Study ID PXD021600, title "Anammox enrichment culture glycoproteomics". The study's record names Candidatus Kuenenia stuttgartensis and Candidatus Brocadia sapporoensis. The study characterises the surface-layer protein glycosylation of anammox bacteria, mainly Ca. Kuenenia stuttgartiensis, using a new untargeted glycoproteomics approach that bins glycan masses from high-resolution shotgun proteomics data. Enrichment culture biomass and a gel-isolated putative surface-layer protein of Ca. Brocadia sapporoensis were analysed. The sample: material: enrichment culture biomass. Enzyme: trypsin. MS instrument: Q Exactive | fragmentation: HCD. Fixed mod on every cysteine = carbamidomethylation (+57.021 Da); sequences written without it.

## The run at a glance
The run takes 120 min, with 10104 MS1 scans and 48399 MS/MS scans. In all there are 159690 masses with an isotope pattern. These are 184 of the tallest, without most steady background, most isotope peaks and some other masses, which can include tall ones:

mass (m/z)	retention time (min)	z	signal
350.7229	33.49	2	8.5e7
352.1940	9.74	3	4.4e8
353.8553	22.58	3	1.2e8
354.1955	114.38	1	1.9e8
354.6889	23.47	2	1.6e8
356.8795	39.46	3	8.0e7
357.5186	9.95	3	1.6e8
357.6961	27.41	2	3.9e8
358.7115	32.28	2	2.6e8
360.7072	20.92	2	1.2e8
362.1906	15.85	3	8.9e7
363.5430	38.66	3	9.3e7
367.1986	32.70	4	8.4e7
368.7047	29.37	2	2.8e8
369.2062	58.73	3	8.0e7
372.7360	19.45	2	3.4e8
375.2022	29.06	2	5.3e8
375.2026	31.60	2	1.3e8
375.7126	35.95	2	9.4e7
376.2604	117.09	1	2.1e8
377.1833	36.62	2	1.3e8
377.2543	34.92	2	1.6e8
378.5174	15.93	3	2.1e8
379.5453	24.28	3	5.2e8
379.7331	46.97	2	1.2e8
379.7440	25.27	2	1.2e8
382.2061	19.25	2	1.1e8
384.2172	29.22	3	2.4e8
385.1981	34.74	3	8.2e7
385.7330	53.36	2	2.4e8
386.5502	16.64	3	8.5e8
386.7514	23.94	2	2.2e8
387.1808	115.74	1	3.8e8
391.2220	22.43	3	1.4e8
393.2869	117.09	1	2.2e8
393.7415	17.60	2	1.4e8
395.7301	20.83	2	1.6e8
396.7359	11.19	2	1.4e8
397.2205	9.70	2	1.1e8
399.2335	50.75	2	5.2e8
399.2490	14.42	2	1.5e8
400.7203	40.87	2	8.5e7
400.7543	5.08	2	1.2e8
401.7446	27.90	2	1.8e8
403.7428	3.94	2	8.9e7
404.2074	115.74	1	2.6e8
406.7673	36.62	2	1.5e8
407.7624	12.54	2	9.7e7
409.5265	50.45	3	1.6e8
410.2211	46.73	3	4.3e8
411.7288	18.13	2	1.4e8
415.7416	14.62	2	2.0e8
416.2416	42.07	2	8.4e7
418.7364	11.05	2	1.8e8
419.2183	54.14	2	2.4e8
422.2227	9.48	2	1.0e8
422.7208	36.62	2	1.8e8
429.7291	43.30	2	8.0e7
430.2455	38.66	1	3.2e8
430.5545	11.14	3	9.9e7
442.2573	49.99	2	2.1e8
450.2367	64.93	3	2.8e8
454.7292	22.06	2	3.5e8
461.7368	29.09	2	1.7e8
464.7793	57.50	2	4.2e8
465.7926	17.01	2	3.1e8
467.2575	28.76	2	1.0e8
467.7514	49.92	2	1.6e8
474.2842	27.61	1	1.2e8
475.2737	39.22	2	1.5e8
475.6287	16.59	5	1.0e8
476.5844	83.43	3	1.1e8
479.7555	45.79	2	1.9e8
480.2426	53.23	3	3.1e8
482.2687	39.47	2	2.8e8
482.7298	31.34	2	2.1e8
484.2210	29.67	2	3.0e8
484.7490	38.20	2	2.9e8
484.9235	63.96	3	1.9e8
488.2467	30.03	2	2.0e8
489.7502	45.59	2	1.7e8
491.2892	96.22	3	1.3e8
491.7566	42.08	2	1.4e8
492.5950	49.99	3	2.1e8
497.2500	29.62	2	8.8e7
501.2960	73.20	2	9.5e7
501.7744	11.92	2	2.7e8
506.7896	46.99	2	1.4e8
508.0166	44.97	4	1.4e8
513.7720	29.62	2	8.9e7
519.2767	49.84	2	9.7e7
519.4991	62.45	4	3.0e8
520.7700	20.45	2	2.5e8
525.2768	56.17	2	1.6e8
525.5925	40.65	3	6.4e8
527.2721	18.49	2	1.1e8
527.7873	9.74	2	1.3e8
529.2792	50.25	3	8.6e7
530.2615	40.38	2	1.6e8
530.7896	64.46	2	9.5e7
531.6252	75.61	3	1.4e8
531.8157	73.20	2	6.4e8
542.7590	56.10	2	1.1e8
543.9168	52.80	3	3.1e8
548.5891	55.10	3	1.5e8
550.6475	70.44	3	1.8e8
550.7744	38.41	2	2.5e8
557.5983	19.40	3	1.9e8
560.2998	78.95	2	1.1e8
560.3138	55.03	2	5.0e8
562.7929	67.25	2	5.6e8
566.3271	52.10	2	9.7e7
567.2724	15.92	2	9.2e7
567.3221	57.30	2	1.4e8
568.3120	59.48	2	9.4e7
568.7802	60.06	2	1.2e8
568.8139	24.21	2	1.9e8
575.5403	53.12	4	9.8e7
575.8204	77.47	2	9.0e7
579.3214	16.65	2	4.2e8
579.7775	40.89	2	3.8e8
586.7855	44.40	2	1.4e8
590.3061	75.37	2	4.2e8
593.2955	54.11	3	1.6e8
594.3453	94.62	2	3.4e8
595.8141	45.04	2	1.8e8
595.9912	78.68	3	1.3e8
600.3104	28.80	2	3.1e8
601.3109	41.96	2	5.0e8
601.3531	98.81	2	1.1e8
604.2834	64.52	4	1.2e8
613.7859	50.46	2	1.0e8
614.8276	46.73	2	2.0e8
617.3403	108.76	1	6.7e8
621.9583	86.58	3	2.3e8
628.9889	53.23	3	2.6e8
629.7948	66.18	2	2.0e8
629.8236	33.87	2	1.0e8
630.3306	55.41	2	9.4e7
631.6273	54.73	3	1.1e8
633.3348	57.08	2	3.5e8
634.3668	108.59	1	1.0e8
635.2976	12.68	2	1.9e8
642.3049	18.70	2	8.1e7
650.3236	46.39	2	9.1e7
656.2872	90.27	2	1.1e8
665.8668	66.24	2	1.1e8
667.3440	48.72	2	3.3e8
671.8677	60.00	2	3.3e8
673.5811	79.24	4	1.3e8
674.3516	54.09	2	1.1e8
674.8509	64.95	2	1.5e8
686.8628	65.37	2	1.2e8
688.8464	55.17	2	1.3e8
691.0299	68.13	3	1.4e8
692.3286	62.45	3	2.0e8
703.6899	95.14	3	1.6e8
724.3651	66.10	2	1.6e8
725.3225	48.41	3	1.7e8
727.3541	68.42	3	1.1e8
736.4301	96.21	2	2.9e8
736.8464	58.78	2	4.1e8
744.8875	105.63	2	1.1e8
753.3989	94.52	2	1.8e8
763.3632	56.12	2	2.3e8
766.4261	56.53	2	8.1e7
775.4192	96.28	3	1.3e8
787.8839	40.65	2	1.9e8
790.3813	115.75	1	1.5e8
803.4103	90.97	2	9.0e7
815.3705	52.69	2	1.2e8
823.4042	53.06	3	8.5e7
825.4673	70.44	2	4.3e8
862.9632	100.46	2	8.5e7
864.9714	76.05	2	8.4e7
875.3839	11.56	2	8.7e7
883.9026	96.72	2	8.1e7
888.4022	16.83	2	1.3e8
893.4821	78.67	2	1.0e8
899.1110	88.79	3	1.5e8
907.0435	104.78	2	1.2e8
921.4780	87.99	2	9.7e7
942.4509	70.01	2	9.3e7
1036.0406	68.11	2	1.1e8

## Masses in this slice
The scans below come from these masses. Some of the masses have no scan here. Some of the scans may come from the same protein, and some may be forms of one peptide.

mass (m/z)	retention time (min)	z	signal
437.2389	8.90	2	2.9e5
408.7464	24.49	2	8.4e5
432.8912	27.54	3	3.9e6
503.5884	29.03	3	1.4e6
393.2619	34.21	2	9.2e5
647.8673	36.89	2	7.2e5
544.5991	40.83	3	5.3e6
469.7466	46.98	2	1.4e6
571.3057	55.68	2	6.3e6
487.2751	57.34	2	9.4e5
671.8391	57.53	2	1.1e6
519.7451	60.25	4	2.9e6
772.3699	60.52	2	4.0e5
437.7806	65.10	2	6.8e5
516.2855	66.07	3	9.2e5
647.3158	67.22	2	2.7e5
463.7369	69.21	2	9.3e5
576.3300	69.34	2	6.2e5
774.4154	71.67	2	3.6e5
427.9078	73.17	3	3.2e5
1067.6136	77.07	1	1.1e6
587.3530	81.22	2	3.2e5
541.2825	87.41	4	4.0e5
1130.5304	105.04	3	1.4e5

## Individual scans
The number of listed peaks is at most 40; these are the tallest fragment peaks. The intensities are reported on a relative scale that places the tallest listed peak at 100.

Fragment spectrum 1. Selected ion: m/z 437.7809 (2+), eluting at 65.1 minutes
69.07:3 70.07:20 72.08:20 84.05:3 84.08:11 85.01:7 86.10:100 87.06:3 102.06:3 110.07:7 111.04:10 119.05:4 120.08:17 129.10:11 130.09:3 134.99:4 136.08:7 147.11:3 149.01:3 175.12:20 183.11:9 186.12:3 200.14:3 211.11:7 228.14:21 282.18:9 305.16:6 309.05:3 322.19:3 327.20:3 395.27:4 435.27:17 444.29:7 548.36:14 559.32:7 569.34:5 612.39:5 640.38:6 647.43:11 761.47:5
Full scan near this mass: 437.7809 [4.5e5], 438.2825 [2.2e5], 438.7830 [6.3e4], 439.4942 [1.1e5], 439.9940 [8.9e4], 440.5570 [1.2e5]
Fragment assignments: y_1 (175.12), y_2 (322.19), y_3 (435.27), y_4 (548.36), y_5 (647.43), y_6 (761.47), b_2 (228.14), b_3 (327.20), y_2-NH3 (305.16), b_2-NH3 (211.11), a_2 (200.14), immonium V (72.08), immonium L/I (86.10), immonium N (87.06), immonium F (120.08)
Peptide: LNVIIFR, 0.99
Source protein: Isocitrate dehydrogenase [NADP] (icdA, Q1Q2X7, Kuenenia stuttgartiensis)

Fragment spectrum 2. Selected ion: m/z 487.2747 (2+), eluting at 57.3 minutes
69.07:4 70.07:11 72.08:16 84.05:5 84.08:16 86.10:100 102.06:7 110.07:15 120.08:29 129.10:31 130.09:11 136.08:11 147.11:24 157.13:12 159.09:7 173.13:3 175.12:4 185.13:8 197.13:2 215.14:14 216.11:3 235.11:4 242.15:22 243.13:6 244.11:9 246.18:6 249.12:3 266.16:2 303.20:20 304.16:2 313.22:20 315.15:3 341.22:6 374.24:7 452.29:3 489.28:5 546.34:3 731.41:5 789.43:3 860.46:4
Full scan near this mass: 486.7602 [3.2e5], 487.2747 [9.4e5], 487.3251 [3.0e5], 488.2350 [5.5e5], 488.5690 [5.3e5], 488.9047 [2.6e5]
Fragment assignments: y_1 (147.11), y_2 (246.18), y_3 (303.20), y_4 (489.28), y_6 (731.41), y_7 (860.46), b_2 (243.13), y_1-H2O (129.10), y_1-NH3 (130.09), a_2 (215.14), internal WG-CO (216.11), internal WG (244.11), immonium V (72.08), immonium E-H2O (84.05), immonium K-NH3 (84.08), immonium L/I (86.10), immonium E (102.06), immonium W (159.09)
Peptide: IEELWGVK, 0.99
Source protein: Putative molybdopterin oxidoreductase, molybdopterin-containing subunit (KsCSTR_45640, Q1PWG5, Kuenenia stuttgartiensis)

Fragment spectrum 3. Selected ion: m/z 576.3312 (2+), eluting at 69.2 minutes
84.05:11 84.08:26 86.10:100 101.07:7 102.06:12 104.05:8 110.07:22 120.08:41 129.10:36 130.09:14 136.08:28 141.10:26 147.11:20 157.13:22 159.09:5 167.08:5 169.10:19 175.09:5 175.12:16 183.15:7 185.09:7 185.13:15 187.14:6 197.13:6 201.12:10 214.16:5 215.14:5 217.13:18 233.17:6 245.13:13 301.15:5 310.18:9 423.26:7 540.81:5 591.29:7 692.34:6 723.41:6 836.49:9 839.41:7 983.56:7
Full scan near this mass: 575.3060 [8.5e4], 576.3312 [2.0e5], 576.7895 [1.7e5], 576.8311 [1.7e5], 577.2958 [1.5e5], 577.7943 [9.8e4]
Fragment assignments: y_1 (147.11), y_2 (310.18), y_3 (423.26), y_6 (723.41), y_7 (836.49), y_8 (983.56), y_9^2 (540.81), b_2 (169.10), y_1-H2O (129.10), y_1-NH3 (130.09), a_2 (141.10), internal PF-CO (217.13), internal PF (245.13), internal NSV (301.15), immonium K-NH3 (84.08), immonium L/I (86.10), immonium F (120.08), immonium Y (136.08)
Peptide: APFLNSVLYK, 0.99
Source protein: Putative molybdopterin oxidoreductase, molybdopterin-containing subunit (KsCSTR_45640, Q1PWG5, Kuenenia stuttgartiensis)

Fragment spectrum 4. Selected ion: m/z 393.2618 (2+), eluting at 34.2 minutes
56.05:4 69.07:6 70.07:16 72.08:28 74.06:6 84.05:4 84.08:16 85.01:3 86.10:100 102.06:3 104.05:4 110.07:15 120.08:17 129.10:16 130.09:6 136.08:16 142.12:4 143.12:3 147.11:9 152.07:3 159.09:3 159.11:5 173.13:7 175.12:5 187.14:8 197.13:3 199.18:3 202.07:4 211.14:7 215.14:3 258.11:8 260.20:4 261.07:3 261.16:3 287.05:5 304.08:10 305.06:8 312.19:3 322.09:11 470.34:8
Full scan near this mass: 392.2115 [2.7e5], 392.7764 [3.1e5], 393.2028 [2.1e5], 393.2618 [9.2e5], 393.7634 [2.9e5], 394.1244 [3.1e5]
Fragment assignments: y_1 (147.11), y_2 (260.20), y_4 (470.34), b_2 (215.14), y_1-H2O (129.10), y_1-NH3 (130.09), b_2-H2O (197.13), a_2 (187.14), internal TPL (312.19), immonium P (70.07), immonium T (74.06), immonium K-NH3 (84.08), immonium L/I (86.10)
Peptide: ITTPLIK, 0.95
Source protein: Putative molybdopterin oxidoreductase, molybdopterin-containing subunit (KsCSTR_45640, Q1PWG5, Kuenenia stuttgartiensis)

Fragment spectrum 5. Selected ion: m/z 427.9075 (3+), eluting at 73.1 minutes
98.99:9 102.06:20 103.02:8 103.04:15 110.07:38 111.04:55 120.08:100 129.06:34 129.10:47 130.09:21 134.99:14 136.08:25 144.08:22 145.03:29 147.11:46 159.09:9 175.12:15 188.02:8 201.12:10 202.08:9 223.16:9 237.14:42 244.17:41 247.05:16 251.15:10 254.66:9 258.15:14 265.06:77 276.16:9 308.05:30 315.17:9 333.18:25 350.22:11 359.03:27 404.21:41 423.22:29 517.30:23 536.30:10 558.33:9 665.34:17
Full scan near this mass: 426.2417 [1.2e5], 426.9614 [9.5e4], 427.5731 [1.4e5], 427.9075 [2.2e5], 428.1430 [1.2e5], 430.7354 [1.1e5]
Fragment assignments: y_1 (147.11), y_2 (276.16), y_3 (333.18), y_4 (404.21), y_5 (517.30), b_2 (237.14), b_3 (423.22), b_4 (536.30), b_5 (665.34), y_1-H2O (129.10), y_1-NH3 (130.09), y_2-H2O (258.15), y_3-H2O (315.17), immonium E (102.06), immonium H (110.07), immonium W (159.09)
Peptide: VHWLEVLAGEK with an M+1 precursor, 0.99
Source protein: Isocitrate dehydrogenase [NADP] (icdA, Q1Q2X7, Kuenenia stuttgartiensis)

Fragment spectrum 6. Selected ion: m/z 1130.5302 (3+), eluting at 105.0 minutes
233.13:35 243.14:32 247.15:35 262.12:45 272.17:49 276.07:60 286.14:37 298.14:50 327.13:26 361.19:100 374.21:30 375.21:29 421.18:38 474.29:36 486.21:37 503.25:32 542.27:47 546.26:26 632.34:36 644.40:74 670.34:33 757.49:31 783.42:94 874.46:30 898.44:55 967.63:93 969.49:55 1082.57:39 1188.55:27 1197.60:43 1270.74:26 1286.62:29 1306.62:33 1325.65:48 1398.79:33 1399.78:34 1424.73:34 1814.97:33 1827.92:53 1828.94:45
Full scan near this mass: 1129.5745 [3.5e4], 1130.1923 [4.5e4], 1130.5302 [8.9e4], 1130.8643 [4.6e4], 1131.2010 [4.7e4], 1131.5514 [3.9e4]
Fragment assignments: y_4 (542.27), y_5 (670.34), y_6 (783.42), y_7 (898.44), y_8 (969.49), y_9 (1082.57), y_10 (1197.60), y_11 (1325.65), y_12 (1424.73), y_15 (1827.92), y_23^2 (1306.62), b_2 (276.07), b_4 (486.21), internal PLY (374.21), internal VFQ (375.21), internal PLYE (503.25)
Peptide: DCPLYEGQ[Deamidated]YGAAHVFQQVQDLADIQGFYR, 0.50; else DCPLYEGQYGAAHVFQQVQDLADIQGFYR with an M+1 precursor, 0.35
Source protein: Chaperone protein TorD (kustd1702, Q1PZD6, Kuenenia stuttgartiensis)

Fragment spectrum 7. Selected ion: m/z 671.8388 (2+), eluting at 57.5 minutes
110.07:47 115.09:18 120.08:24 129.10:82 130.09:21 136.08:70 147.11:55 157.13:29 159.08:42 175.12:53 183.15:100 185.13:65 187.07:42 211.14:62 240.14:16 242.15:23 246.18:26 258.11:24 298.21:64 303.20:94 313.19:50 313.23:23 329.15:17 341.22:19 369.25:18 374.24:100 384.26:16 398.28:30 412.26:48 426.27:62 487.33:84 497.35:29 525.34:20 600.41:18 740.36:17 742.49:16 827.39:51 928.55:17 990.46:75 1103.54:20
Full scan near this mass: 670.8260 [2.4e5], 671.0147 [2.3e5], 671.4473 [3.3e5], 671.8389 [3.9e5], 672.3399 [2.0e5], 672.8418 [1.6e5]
Fragment assignments: y_1 (175.12), y_6 (740.36), y_7 (827.39), y_8 (990.46), y_9 (1103.54), b_3 (240.14), a_2 (115.09), immonium Y (136.08)
Peptide: AAPLYSSLSYDR, 0.90
Source protein: Putative molybdopterin oxidoreductase, molybdopterin-containing subunit (KsCSTR_45640, Q1PWG5, Kuenenia stuttgartiensis)

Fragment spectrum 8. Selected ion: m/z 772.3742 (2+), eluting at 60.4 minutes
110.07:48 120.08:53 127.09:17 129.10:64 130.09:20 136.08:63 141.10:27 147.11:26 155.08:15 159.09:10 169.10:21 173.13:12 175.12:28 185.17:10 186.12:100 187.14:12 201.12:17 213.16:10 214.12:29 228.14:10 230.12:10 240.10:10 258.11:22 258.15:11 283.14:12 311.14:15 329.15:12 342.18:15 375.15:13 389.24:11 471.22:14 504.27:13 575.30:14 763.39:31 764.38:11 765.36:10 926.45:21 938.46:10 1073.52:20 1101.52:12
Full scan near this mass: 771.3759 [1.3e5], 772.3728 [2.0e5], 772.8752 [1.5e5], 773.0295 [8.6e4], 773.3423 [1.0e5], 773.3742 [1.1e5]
Fragment assignments: y_1 (147.11), y_3 (389.24), y_4 (504.27), y_5 (575.30), y_7 (763.39), y_8 (926.45), y_9 (1073.52), b_2 (214.12), b_3 (342.18), b_4 (471.22), y_1-H2O (129.10), y_1-NH3 (130.09), y_2-H2O (258.15), a_2 (186.12), internal VQ (228.14), internal QE-CO (230.12), internal QE-H2O (240.10), internal QE (258.11), internal FY (311.14), internal STAD (375.15), immonium F (120.08), immonium Y (136.08)
Peptide: NVQEFYSTADIEK, 0.99
Source protein: Chaperone protein TorD (kustd1702, Q1PZD6, Kuenenia stuttgartiensis)

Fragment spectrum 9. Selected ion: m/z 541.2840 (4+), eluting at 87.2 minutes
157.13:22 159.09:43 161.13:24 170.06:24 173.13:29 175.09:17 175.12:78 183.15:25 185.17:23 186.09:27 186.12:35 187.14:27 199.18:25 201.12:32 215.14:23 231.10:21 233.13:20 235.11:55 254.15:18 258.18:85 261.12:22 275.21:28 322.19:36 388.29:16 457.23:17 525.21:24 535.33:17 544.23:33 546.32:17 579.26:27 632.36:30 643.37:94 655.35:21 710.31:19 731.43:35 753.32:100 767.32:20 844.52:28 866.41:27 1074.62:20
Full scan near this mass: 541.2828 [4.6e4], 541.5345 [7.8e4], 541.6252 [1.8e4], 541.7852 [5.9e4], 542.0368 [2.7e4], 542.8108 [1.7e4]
Fragment assignments: y_2 (275.21), y_3 (388.29), y_5 (632.36), y_6 (731.43), y_7 (844.52), y_9 (1074.62), b_5 (544.23), y_2-NH3 (258.18), internal EIVD (457.23)
Peptide: MGHAFPYANVTEIVDEIKK, 0.90
Source protein: Putative molybdopterin oxidoreductase, molybdopterin-containing subunit (KsCSTR_45640, Q1PWG5, Kuenenia stuttgartiensis)

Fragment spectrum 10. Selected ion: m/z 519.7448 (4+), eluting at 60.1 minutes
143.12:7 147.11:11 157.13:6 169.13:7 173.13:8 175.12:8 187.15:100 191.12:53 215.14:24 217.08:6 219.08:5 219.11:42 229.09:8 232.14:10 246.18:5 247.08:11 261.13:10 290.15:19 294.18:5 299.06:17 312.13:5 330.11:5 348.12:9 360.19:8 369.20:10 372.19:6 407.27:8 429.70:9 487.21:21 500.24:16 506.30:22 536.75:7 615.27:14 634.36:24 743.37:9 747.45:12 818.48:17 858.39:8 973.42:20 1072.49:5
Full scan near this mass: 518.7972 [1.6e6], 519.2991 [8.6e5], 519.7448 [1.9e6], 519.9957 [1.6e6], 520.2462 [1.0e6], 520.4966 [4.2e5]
Fragment assignments: nothing assigned
Peptide: none found

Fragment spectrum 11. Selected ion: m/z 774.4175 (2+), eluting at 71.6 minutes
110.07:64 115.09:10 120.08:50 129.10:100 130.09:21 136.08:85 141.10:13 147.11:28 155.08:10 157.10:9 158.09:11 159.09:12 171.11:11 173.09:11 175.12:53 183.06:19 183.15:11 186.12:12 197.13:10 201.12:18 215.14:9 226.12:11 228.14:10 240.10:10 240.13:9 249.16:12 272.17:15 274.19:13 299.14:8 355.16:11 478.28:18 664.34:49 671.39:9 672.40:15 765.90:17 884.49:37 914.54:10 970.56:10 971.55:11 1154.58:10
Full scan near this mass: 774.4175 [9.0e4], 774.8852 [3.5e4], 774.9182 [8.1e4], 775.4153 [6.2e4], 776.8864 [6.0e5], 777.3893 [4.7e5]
Fragment assignments: y_1 (175.12), y_2 (274.19), y_4 (478.28), y_6 (664.34), b_8 (884.49), y_1-NH3 (158.09), precursor-NH3^2 (765.90), immonium F (120.08)
Peptide: RLESILGN[Deamidated]GEFGVR, 0.70
Source protein: Similarity to N-acetyl neuramic acid synthetase NeuB (neuB, Q1PVV9, Kuenenia stuttgartiensis), if the peptide is right

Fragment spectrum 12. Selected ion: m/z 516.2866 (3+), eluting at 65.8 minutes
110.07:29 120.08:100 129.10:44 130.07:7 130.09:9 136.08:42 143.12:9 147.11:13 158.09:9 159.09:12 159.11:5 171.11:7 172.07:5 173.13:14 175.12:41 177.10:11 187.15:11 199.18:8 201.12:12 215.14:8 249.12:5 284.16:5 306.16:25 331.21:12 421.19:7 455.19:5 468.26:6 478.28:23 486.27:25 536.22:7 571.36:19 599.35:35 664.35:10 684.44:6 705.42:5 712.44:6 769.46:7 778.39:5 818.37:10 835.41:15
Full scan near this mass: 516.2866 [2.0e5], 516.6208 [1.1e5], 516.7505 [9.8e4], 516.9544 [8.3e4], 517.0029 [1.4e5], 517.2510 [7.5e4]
Fragment assignments: y_1 (175.12), y_3 (331.21), y_4 (478.28), y_6 (664.35), y_7 (778.39), y_8 (835.41), b_4 (486.27), b_5 (599.35), b_6 (712.44), b_7 (769.46), y_1-NH3 (158.09), y_8-NH3 (818.37), b_4-H2O (468.26), a_5 (571.36), a_6 (684.44), internal LG-CO (143.12), internal LG (171.11), internal GN (172.07), internal SI-CO (173.13), internal SI (201.12), immonium F (120.08)
Peptide: RLESILGNGEFGVR, 0.99
Source protein: Similarity to N-acetyl neuramic acid synthetase NeuB (neuB, Q1PVV9, Kuenenia stuttgartiensis)

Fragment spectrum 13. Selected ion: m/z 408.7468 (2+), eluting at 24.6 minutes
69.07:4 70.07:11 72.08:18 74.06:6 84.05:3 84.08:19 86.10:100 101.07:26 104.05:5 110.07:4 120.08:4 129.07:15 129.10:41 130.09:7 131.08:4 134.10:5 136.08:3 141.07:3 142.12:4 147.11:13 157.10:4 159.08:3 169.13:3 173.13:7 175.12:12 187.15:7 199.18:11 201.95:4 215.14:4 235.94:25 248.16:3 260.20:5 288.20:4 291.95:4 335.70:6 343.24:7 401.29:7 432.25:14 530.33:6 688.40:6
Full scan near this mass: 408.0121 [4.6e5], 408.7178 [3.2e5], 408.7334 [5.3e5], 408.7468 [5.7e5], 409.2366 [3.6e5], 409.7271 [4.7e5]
Fragment assignments: y_1 (147.11), y_2 (248.16), y_4 (432.25), b_2 (215.14), y_1-H2O (129.10), y_1-NH3 (130.09), a_2 (187.15), immonium P (70.07), immonium T (74.06), immonium K-NH3 (84.08), immonium L/I (86.10)
Peptide: ITGIPSTK, 0.55
Source protein: Imidazoleglycerol-phosphate dehydratase (hisB, Q1Q1C5, Kuenenia stuttgartiensis), if the peptide is right

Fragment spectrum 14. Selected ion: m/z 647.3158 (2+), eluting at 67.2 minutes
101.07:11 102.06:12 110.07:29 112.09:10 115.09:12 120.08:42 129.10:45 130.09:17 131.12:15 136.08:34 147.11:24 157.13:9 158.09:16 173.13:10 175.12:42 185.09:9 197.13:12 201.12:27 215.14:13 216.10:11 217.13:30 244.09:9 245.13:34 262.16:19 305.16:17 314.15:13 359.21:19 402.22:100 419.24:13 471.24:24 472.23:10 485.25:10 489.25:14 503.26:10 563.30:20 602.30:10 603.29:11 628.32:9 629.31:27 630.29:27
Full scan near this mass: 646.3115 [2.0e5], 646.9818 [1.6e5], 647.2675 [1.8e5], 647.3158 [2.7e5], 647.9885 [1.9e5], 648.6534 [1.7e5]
Fragment assignments: nothing assigned
Peptide: unassigned

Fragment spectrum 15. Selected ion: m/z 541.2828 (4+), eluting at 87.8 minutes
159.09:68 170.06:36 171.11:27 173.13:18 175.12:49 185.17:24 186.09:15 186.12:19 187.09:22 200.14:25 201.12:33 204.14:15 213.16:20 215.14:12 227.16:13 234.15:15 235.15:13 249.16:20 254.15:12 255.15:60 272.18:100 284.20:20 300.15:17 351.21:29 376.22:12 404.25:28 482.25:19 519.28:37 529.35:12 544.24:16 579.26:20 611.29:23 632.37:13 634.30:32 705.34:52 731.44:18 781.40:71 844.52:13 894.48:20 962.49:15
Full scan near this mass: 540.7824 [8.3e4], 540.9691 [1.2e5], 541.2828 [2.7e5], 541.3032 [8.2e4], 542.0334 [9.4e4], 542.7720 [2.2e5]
Same precursor as scan 9. Shared peaks include that scan's b_5, y_5, y_6 and y_7.
Fragment assignments: y_5 (632.37), y_6 (731.44), y_7 (844.52), b_5 (544.24)
Peptide: MGHAFPYANVTEIVDEIKK, 0.60
Source protein: Putative molybdopterin oxidoreductase, molybdopterin-containing subunit (KsCSTR_45640, Q1PWG5, Kuenenia stuttgartiensis), if the peptide is right

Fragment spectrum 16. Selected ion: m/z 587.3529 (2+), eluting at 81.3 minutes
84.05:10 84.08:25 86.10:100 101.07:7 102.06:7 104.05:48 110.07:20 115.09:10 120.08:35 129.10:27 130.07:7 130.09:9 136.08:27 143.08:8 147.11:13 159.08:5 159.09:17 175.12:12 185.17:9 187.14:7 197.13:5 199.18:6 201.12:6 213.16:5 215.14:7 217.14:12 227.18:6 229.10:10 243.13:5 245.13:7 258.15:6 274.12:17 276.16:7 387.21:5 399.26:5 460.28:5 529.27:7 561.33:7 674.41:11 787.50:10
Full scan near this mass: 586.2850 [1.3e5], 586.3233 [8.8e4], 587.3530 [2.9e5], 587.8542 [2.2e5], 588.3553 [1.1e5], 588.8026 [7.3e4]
Fragment assignments: y_1 (147.11), y_2 (276.16), y_4 (460.28), y_5 (561.33), y_6 (674.41), y_7 (787.50), b_2 (143.08), b_3 (274.12), b_4 (387.21), y_1-H2O (129.10), y_1-NH3 (130.09), y_2-H2O (258.15), a_2 (115.09), internal IT-CO (187.14), internal IT-H2O (197.13), internal LI-CO (199.18), internal IT (215.14), internal ML-CO (217.14), internal LI (227.18), internal LE (243.13), internal ML (245.13), internal IITA (399.26), immonium E-H2O (84.05), immonium K-NH3 (84.08), immonium L/I (86.10), immonium E (102.06), immonium M (104.05)
Peptide: AAMLIITALEK, 0.99
Source protein: Isocitrate dehydrogenase [NADP] (icdA, Q1Q2X7, Kuenenia stuttgartiensis)

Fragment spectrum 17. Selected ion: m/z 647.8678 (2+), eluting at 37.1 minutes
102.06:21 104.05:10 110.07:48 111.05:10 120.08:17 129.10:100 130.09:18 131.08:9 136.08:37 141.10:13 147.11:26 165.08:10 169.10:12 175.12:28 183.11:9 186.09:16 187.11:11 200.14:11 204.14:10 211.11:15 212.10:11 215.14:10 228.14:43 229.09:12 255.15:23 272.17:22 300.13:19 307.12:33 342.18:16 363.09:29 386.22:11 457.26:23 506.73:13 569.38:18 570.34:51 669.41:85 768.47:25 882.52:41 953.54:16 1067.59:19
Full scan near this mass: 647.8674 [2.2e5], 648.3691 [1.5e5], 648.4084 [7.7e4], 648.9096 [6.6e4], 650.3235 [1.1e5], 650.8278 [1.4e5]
Fragment assignments: y_1 (175.12), y_2 (272.17), y_3 (386.22), y_4 (457.26), y_5 (570.34), y_6 (669.41), y_7 (768.47), y_8 (882.52), y_9 (953.54), y_10 (1067.59), b_2 (228.14), b_3 (342.18), y_2-NH3 (255.15), b_2-NH3 (211.11), a_2 (200.14), internal NA (186.09), internal NP (212.10), internal NN (229.09), internal NNA (300.13)
Peptide: LNNANVVIANPR, 0.99
Source protein: Putative molybdopterin oxidoreductase, molybdopterin-containing subunit (KsCSTR_45640, Q1PWG5, Kuenenia stuttgartiensis)

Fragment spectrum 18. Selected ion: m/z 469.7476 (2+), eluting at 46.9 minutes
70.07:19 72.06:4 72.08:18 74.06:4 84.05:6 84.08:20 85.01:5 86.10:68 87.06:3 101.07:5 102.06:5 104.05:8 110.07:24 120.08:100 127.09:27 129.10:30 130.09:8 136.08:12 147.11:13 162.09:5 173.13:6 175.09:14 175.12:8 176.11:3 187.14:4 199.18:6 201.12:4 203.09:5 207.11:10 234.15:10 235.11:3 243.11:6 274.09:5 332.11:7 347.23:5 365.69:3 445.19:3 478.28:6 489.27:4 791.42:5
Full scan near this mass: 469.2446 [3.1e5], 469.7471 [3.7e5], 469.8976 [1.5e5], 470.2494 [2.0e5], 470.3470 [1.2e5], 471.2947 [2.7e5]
Fragment assignments: y_1 (147.11), y_2 (234.15), y_3 (347.23), y_7 (791.42), b_2 (235.11), y_1-H2O (129.10), y_1-NH3 (130.09), a_2 (207.11), internal LS-CO (173.13), internal LS (201.12), internal SED (332.11), internal SEDL (445.19), immonium E-H2O (84.05), immonium K-NH3 (84.08), immonium L/I (86.10), immonium E (102.06), immonium F (120.08)
Peptide: FSEDLLSK, 0.99
Source protein: Putative molybdopterin oxidoreductase, molybdopterin-containing subunit (KsCSTR_45640, Q1PWG5, Kuenenia stuttgartiensis)

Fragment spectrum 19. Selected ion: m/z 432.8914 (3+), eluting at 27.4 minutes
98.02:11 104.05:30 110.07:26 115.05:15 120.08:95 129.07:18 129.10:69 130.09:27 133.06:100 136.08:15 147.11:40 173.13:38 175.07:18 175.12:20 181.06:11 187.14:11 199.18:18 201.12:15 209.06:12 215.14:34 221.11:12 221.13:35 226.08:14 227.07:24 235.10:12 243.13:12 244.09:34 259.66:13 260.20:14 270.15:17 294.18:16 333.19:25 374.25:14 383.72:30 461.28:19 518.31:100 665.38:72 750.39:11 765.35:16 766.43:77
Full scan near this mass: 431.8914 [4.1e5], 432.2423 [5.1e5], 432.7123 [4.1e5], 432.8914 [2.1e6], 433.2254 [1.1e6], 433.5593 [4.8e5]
Fragment assignments: y_1 (147.11), y_2 (294.18), y_6 (766.43), y_6^2 (383.72), y_1-H2O (129.10), y_1-NH3 (130.09), immonium F (120.08)
Peptide: KCELPFEVFK, 0.20; else LEETAVNSGTFK with an M+1 precursor, 0.15
Source protein: Similarity to N-acetyl neuramic acid synthetase NeuB (neuB, Q1PVV9, Kuenenia stuttgartiensis), if the peptide is right

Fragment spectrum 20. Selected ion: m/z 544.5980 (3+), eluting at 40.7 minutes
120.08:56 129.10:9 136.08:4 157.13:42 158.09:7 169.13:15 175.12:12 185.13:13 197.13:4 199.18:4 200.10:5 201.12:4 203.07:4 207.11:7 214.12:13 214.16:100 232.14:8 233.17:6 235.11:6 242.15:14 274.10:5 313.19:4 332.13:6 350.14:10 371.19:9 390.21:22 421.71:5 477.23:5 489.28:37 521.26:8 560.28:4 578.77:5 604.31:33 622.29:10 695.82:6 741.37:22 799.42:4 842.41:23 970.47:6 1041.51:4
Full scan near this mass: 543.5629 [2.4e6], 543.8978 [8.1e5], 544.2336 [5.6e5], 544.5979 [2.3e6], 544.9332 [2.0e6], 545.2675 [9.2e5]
Fragment assignments: nothing assigned
Peptide: unknown

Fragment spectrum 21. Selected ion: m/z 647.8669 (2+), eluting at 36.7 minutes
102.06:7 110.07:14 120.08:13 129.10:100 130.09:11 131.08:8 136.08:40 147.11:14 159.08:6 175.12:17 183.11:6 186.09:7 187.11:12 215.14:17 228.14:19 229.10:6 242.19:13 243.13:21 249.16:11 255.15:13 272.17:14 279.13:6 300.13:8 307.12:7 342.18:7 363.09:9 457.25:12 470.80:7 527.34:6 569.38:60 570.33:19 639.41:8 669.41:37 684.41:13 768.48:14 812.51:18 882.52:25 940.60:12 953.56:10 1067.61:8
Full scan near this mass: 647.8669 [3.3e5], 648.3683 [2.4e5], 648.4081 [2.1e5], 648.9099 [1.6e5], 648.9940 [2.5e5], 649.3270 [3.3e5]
Same precursor as scan 17 and at about the same time. Recurring here: that scan's y_1, y_2, y_4, y_6, y_7, y_8, y_9 and y_10.
Fragment assignments: y_1 (175.12), y_2 (272.17), y_4 (457.25), y_6 (669.41), y_7 (768.48), y_8 (882.52), y_9 (953.56), y_10 (1067.61), b_2 (228.14), b_3 (342.18), y_2-NH3 (255.15), internal NNA (300.13)
Peptide: LNNANVVIANPR, 0.99
Source protein: Putative molybdopterin oxidoreductase, molybdopterin-containing subunit (KsCSTR_45640, Q1PWG5, Kuenenia stuttgartiensis)

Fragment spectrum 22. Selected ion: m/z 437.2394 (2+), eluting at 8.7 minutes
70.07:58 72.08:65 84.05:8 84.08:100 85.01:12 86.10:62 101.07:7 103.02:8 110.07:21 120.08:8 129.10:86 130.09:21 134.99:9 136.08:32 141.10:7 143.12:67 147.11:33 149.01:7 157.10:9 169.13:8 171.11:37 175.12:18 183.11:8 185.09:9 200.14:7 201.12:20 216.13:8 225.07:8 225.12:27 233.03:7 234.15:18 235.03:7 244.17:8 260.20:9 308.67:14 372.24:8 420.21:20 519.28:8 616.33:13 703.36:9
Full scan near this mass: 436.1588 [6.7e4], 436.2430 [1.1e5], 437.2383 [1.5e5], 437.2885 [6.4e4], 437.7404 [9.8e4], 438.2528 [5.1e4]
Fragment assignments: y_1 (147.11), y_2 (234.15), y_4 (420.21), y_5 (519.28), y_6 (616.33), y_6^2 (308.67), y_7 (703.36), b_2 (171.11), y_1-H2O (129.10), y_1-NH3 (130.09), y_2-H2O (216.13), a_2 (143.12), internal VG (157.10), internal SP (185.09), immonium P (70.07), immonium V (72.08), immonium E-H2O (84.05), immonium K-NH3 (84.08)
Peptide: AVSPVGESK, 0.99
Source protein: Putative molybdopterin oxidoreductase, molybdopterin-containing subunit (KsCSTR_45640, Q1PWG5, Kuenenia stuttgartiensis)

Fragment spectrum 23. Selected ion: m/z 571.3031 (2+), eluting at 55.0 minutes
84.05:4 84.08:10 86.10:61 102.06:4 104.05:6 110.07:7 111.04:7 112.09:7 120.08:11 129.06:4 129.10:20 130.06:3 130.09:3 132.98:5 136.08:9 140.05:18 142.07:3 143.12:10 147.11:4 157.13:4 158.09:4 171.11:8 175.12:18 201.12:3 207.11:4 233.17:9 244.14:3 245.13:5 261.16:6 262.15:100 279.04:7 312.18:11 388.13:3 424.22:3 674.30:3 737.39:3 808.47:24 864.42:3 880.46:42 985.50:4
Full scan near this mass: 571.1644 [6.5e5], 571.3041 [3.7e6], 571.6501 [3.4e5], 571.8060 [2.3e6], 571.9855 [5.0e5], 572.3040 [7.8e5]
Fragment assignments: y_1 (147.11), y_3 (424.22), y_6 (737.39), b_2 (171.11), y_1-H2O (129.10), y_1-NH3 (130.09), a_2 (143.12), immonium K-NH3 (84.08), immonium F (120.08), immonium Y (136.08)
Peptide: VASFDVVNYK, 0.55
Source protein: Similarity to N-acetyl neuramic acid synthetase NeuB (neuB, Q1PVV9, Kuenenia stuttgartiensis), if the peptide is right

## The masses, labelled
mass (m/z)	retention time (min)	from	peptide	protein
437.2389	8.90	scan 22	AVSPVGESK	Putative molybdopterin oxidoreductase, molybdopterin-containing subunit (Q1PWG5)
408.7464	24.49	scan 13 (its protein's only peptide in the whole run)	ITGIPSTK (uncertain)	hisB, if the peptide is right (rests on one peptide)
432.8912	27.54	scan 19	KCELPFEVFK (only a guess)	neuB, if the peptide is right
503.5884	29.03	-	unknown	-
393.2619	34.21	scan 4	ITTPLIK	Putative molybdopterin oxidoreductase, molybdopterin-containing subunit (Q1PWG5)
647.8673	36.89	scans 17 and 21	LNNANVVIANPR	Putative molybdopterin oxidoreductase, molybdopterin-containing subunit (Q1PWG5)
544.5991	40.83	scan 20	unknown	-
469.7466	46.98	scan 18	FSEDLLSK	Putative molybdopterin oxidoreductase, molybdopterin-containing subunit (Q1PWG5)
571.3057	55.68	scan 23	VASFDVVNYK (uncertain)	neuB, if the peptide is right
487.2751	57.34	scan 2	IEELWGVK	Putative molybdopterin oxidoreductase, molybdopterin-containing subunit (Q1PWG5)
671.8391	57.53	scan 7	AAPLYSSLSYDR	Putative molybdopterin oxidoreductase, molybdopterin-containing subunit (Q1PWG5)
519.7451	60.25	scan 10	unknown	-
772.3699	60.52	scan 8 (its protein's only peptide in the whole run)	NVQEFYSTADIEK	Chaperone protein TorD (Q1PZD6) (rests on one peptide)
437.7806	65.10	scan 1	LNVIIFR	icdA
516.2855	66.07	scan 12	RLESILGNGEFGVR	neuB
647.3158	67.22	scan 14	unknown	-
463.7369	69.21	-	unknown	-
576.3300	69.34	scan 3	APFLNSVLYK	Putative molybdopterin oxidoreductase, molybdopterin-containing subunit (Q1PWG5)
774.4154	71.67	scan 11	RLESILGN[Deamidated]GEFGVR (uncertain)	neuB, if the peptide is right
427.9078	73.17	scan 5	VHWLEVLAGEK with an M+1 precursor	icdA
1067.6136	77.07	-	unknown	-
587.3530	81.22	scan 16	AAMLIITALEK	icdA
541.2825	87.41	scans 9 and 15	MGHAFPYANVTEIVDEIKK	Putative molybdopterin oxidoreductase, molybdopterin-containing subunit (Q1PWG5)
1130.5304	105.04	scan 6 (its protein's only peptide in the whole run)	DCPLYEGQ[Deamidated]YGAAHVFQQVQDLADIQGFYR (uncertain)	Chaperone protein TorD (Q1PZD6) (rests on one peptide)

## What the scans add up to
- Scans 1, 5 and 16: 3 peptides of Isocitrate dehydrogenase [NADP] (icdA, Q1Q2X7, Kuenenia stuttgartiensis). These scans cover residues 73-83, 155-161 and 378-388 of its 423 residues.
- Scans 2, 3, 4, 7, 9, 17, 18, 21 and 22: 8 peptides of Putative molybdopterin oxidoreductase, molybdopterin-containing subunit (KsCSTR_45640, Q1PWG5, Kuenenia stuttgartiensis). These scans cover residues 277-283, 353-362, 406-417, 586-601, 688-696 and 709-739 of its 890 residues. Scan 15 may belong here too.
- Scans 6 and 8: 2 peptides of Chaperone protein TorD (kustd1702, Q1PZD6, Kuenenia stuttgartiensis). These scans cover residues 80-92 and 108-136 of its 269 residues.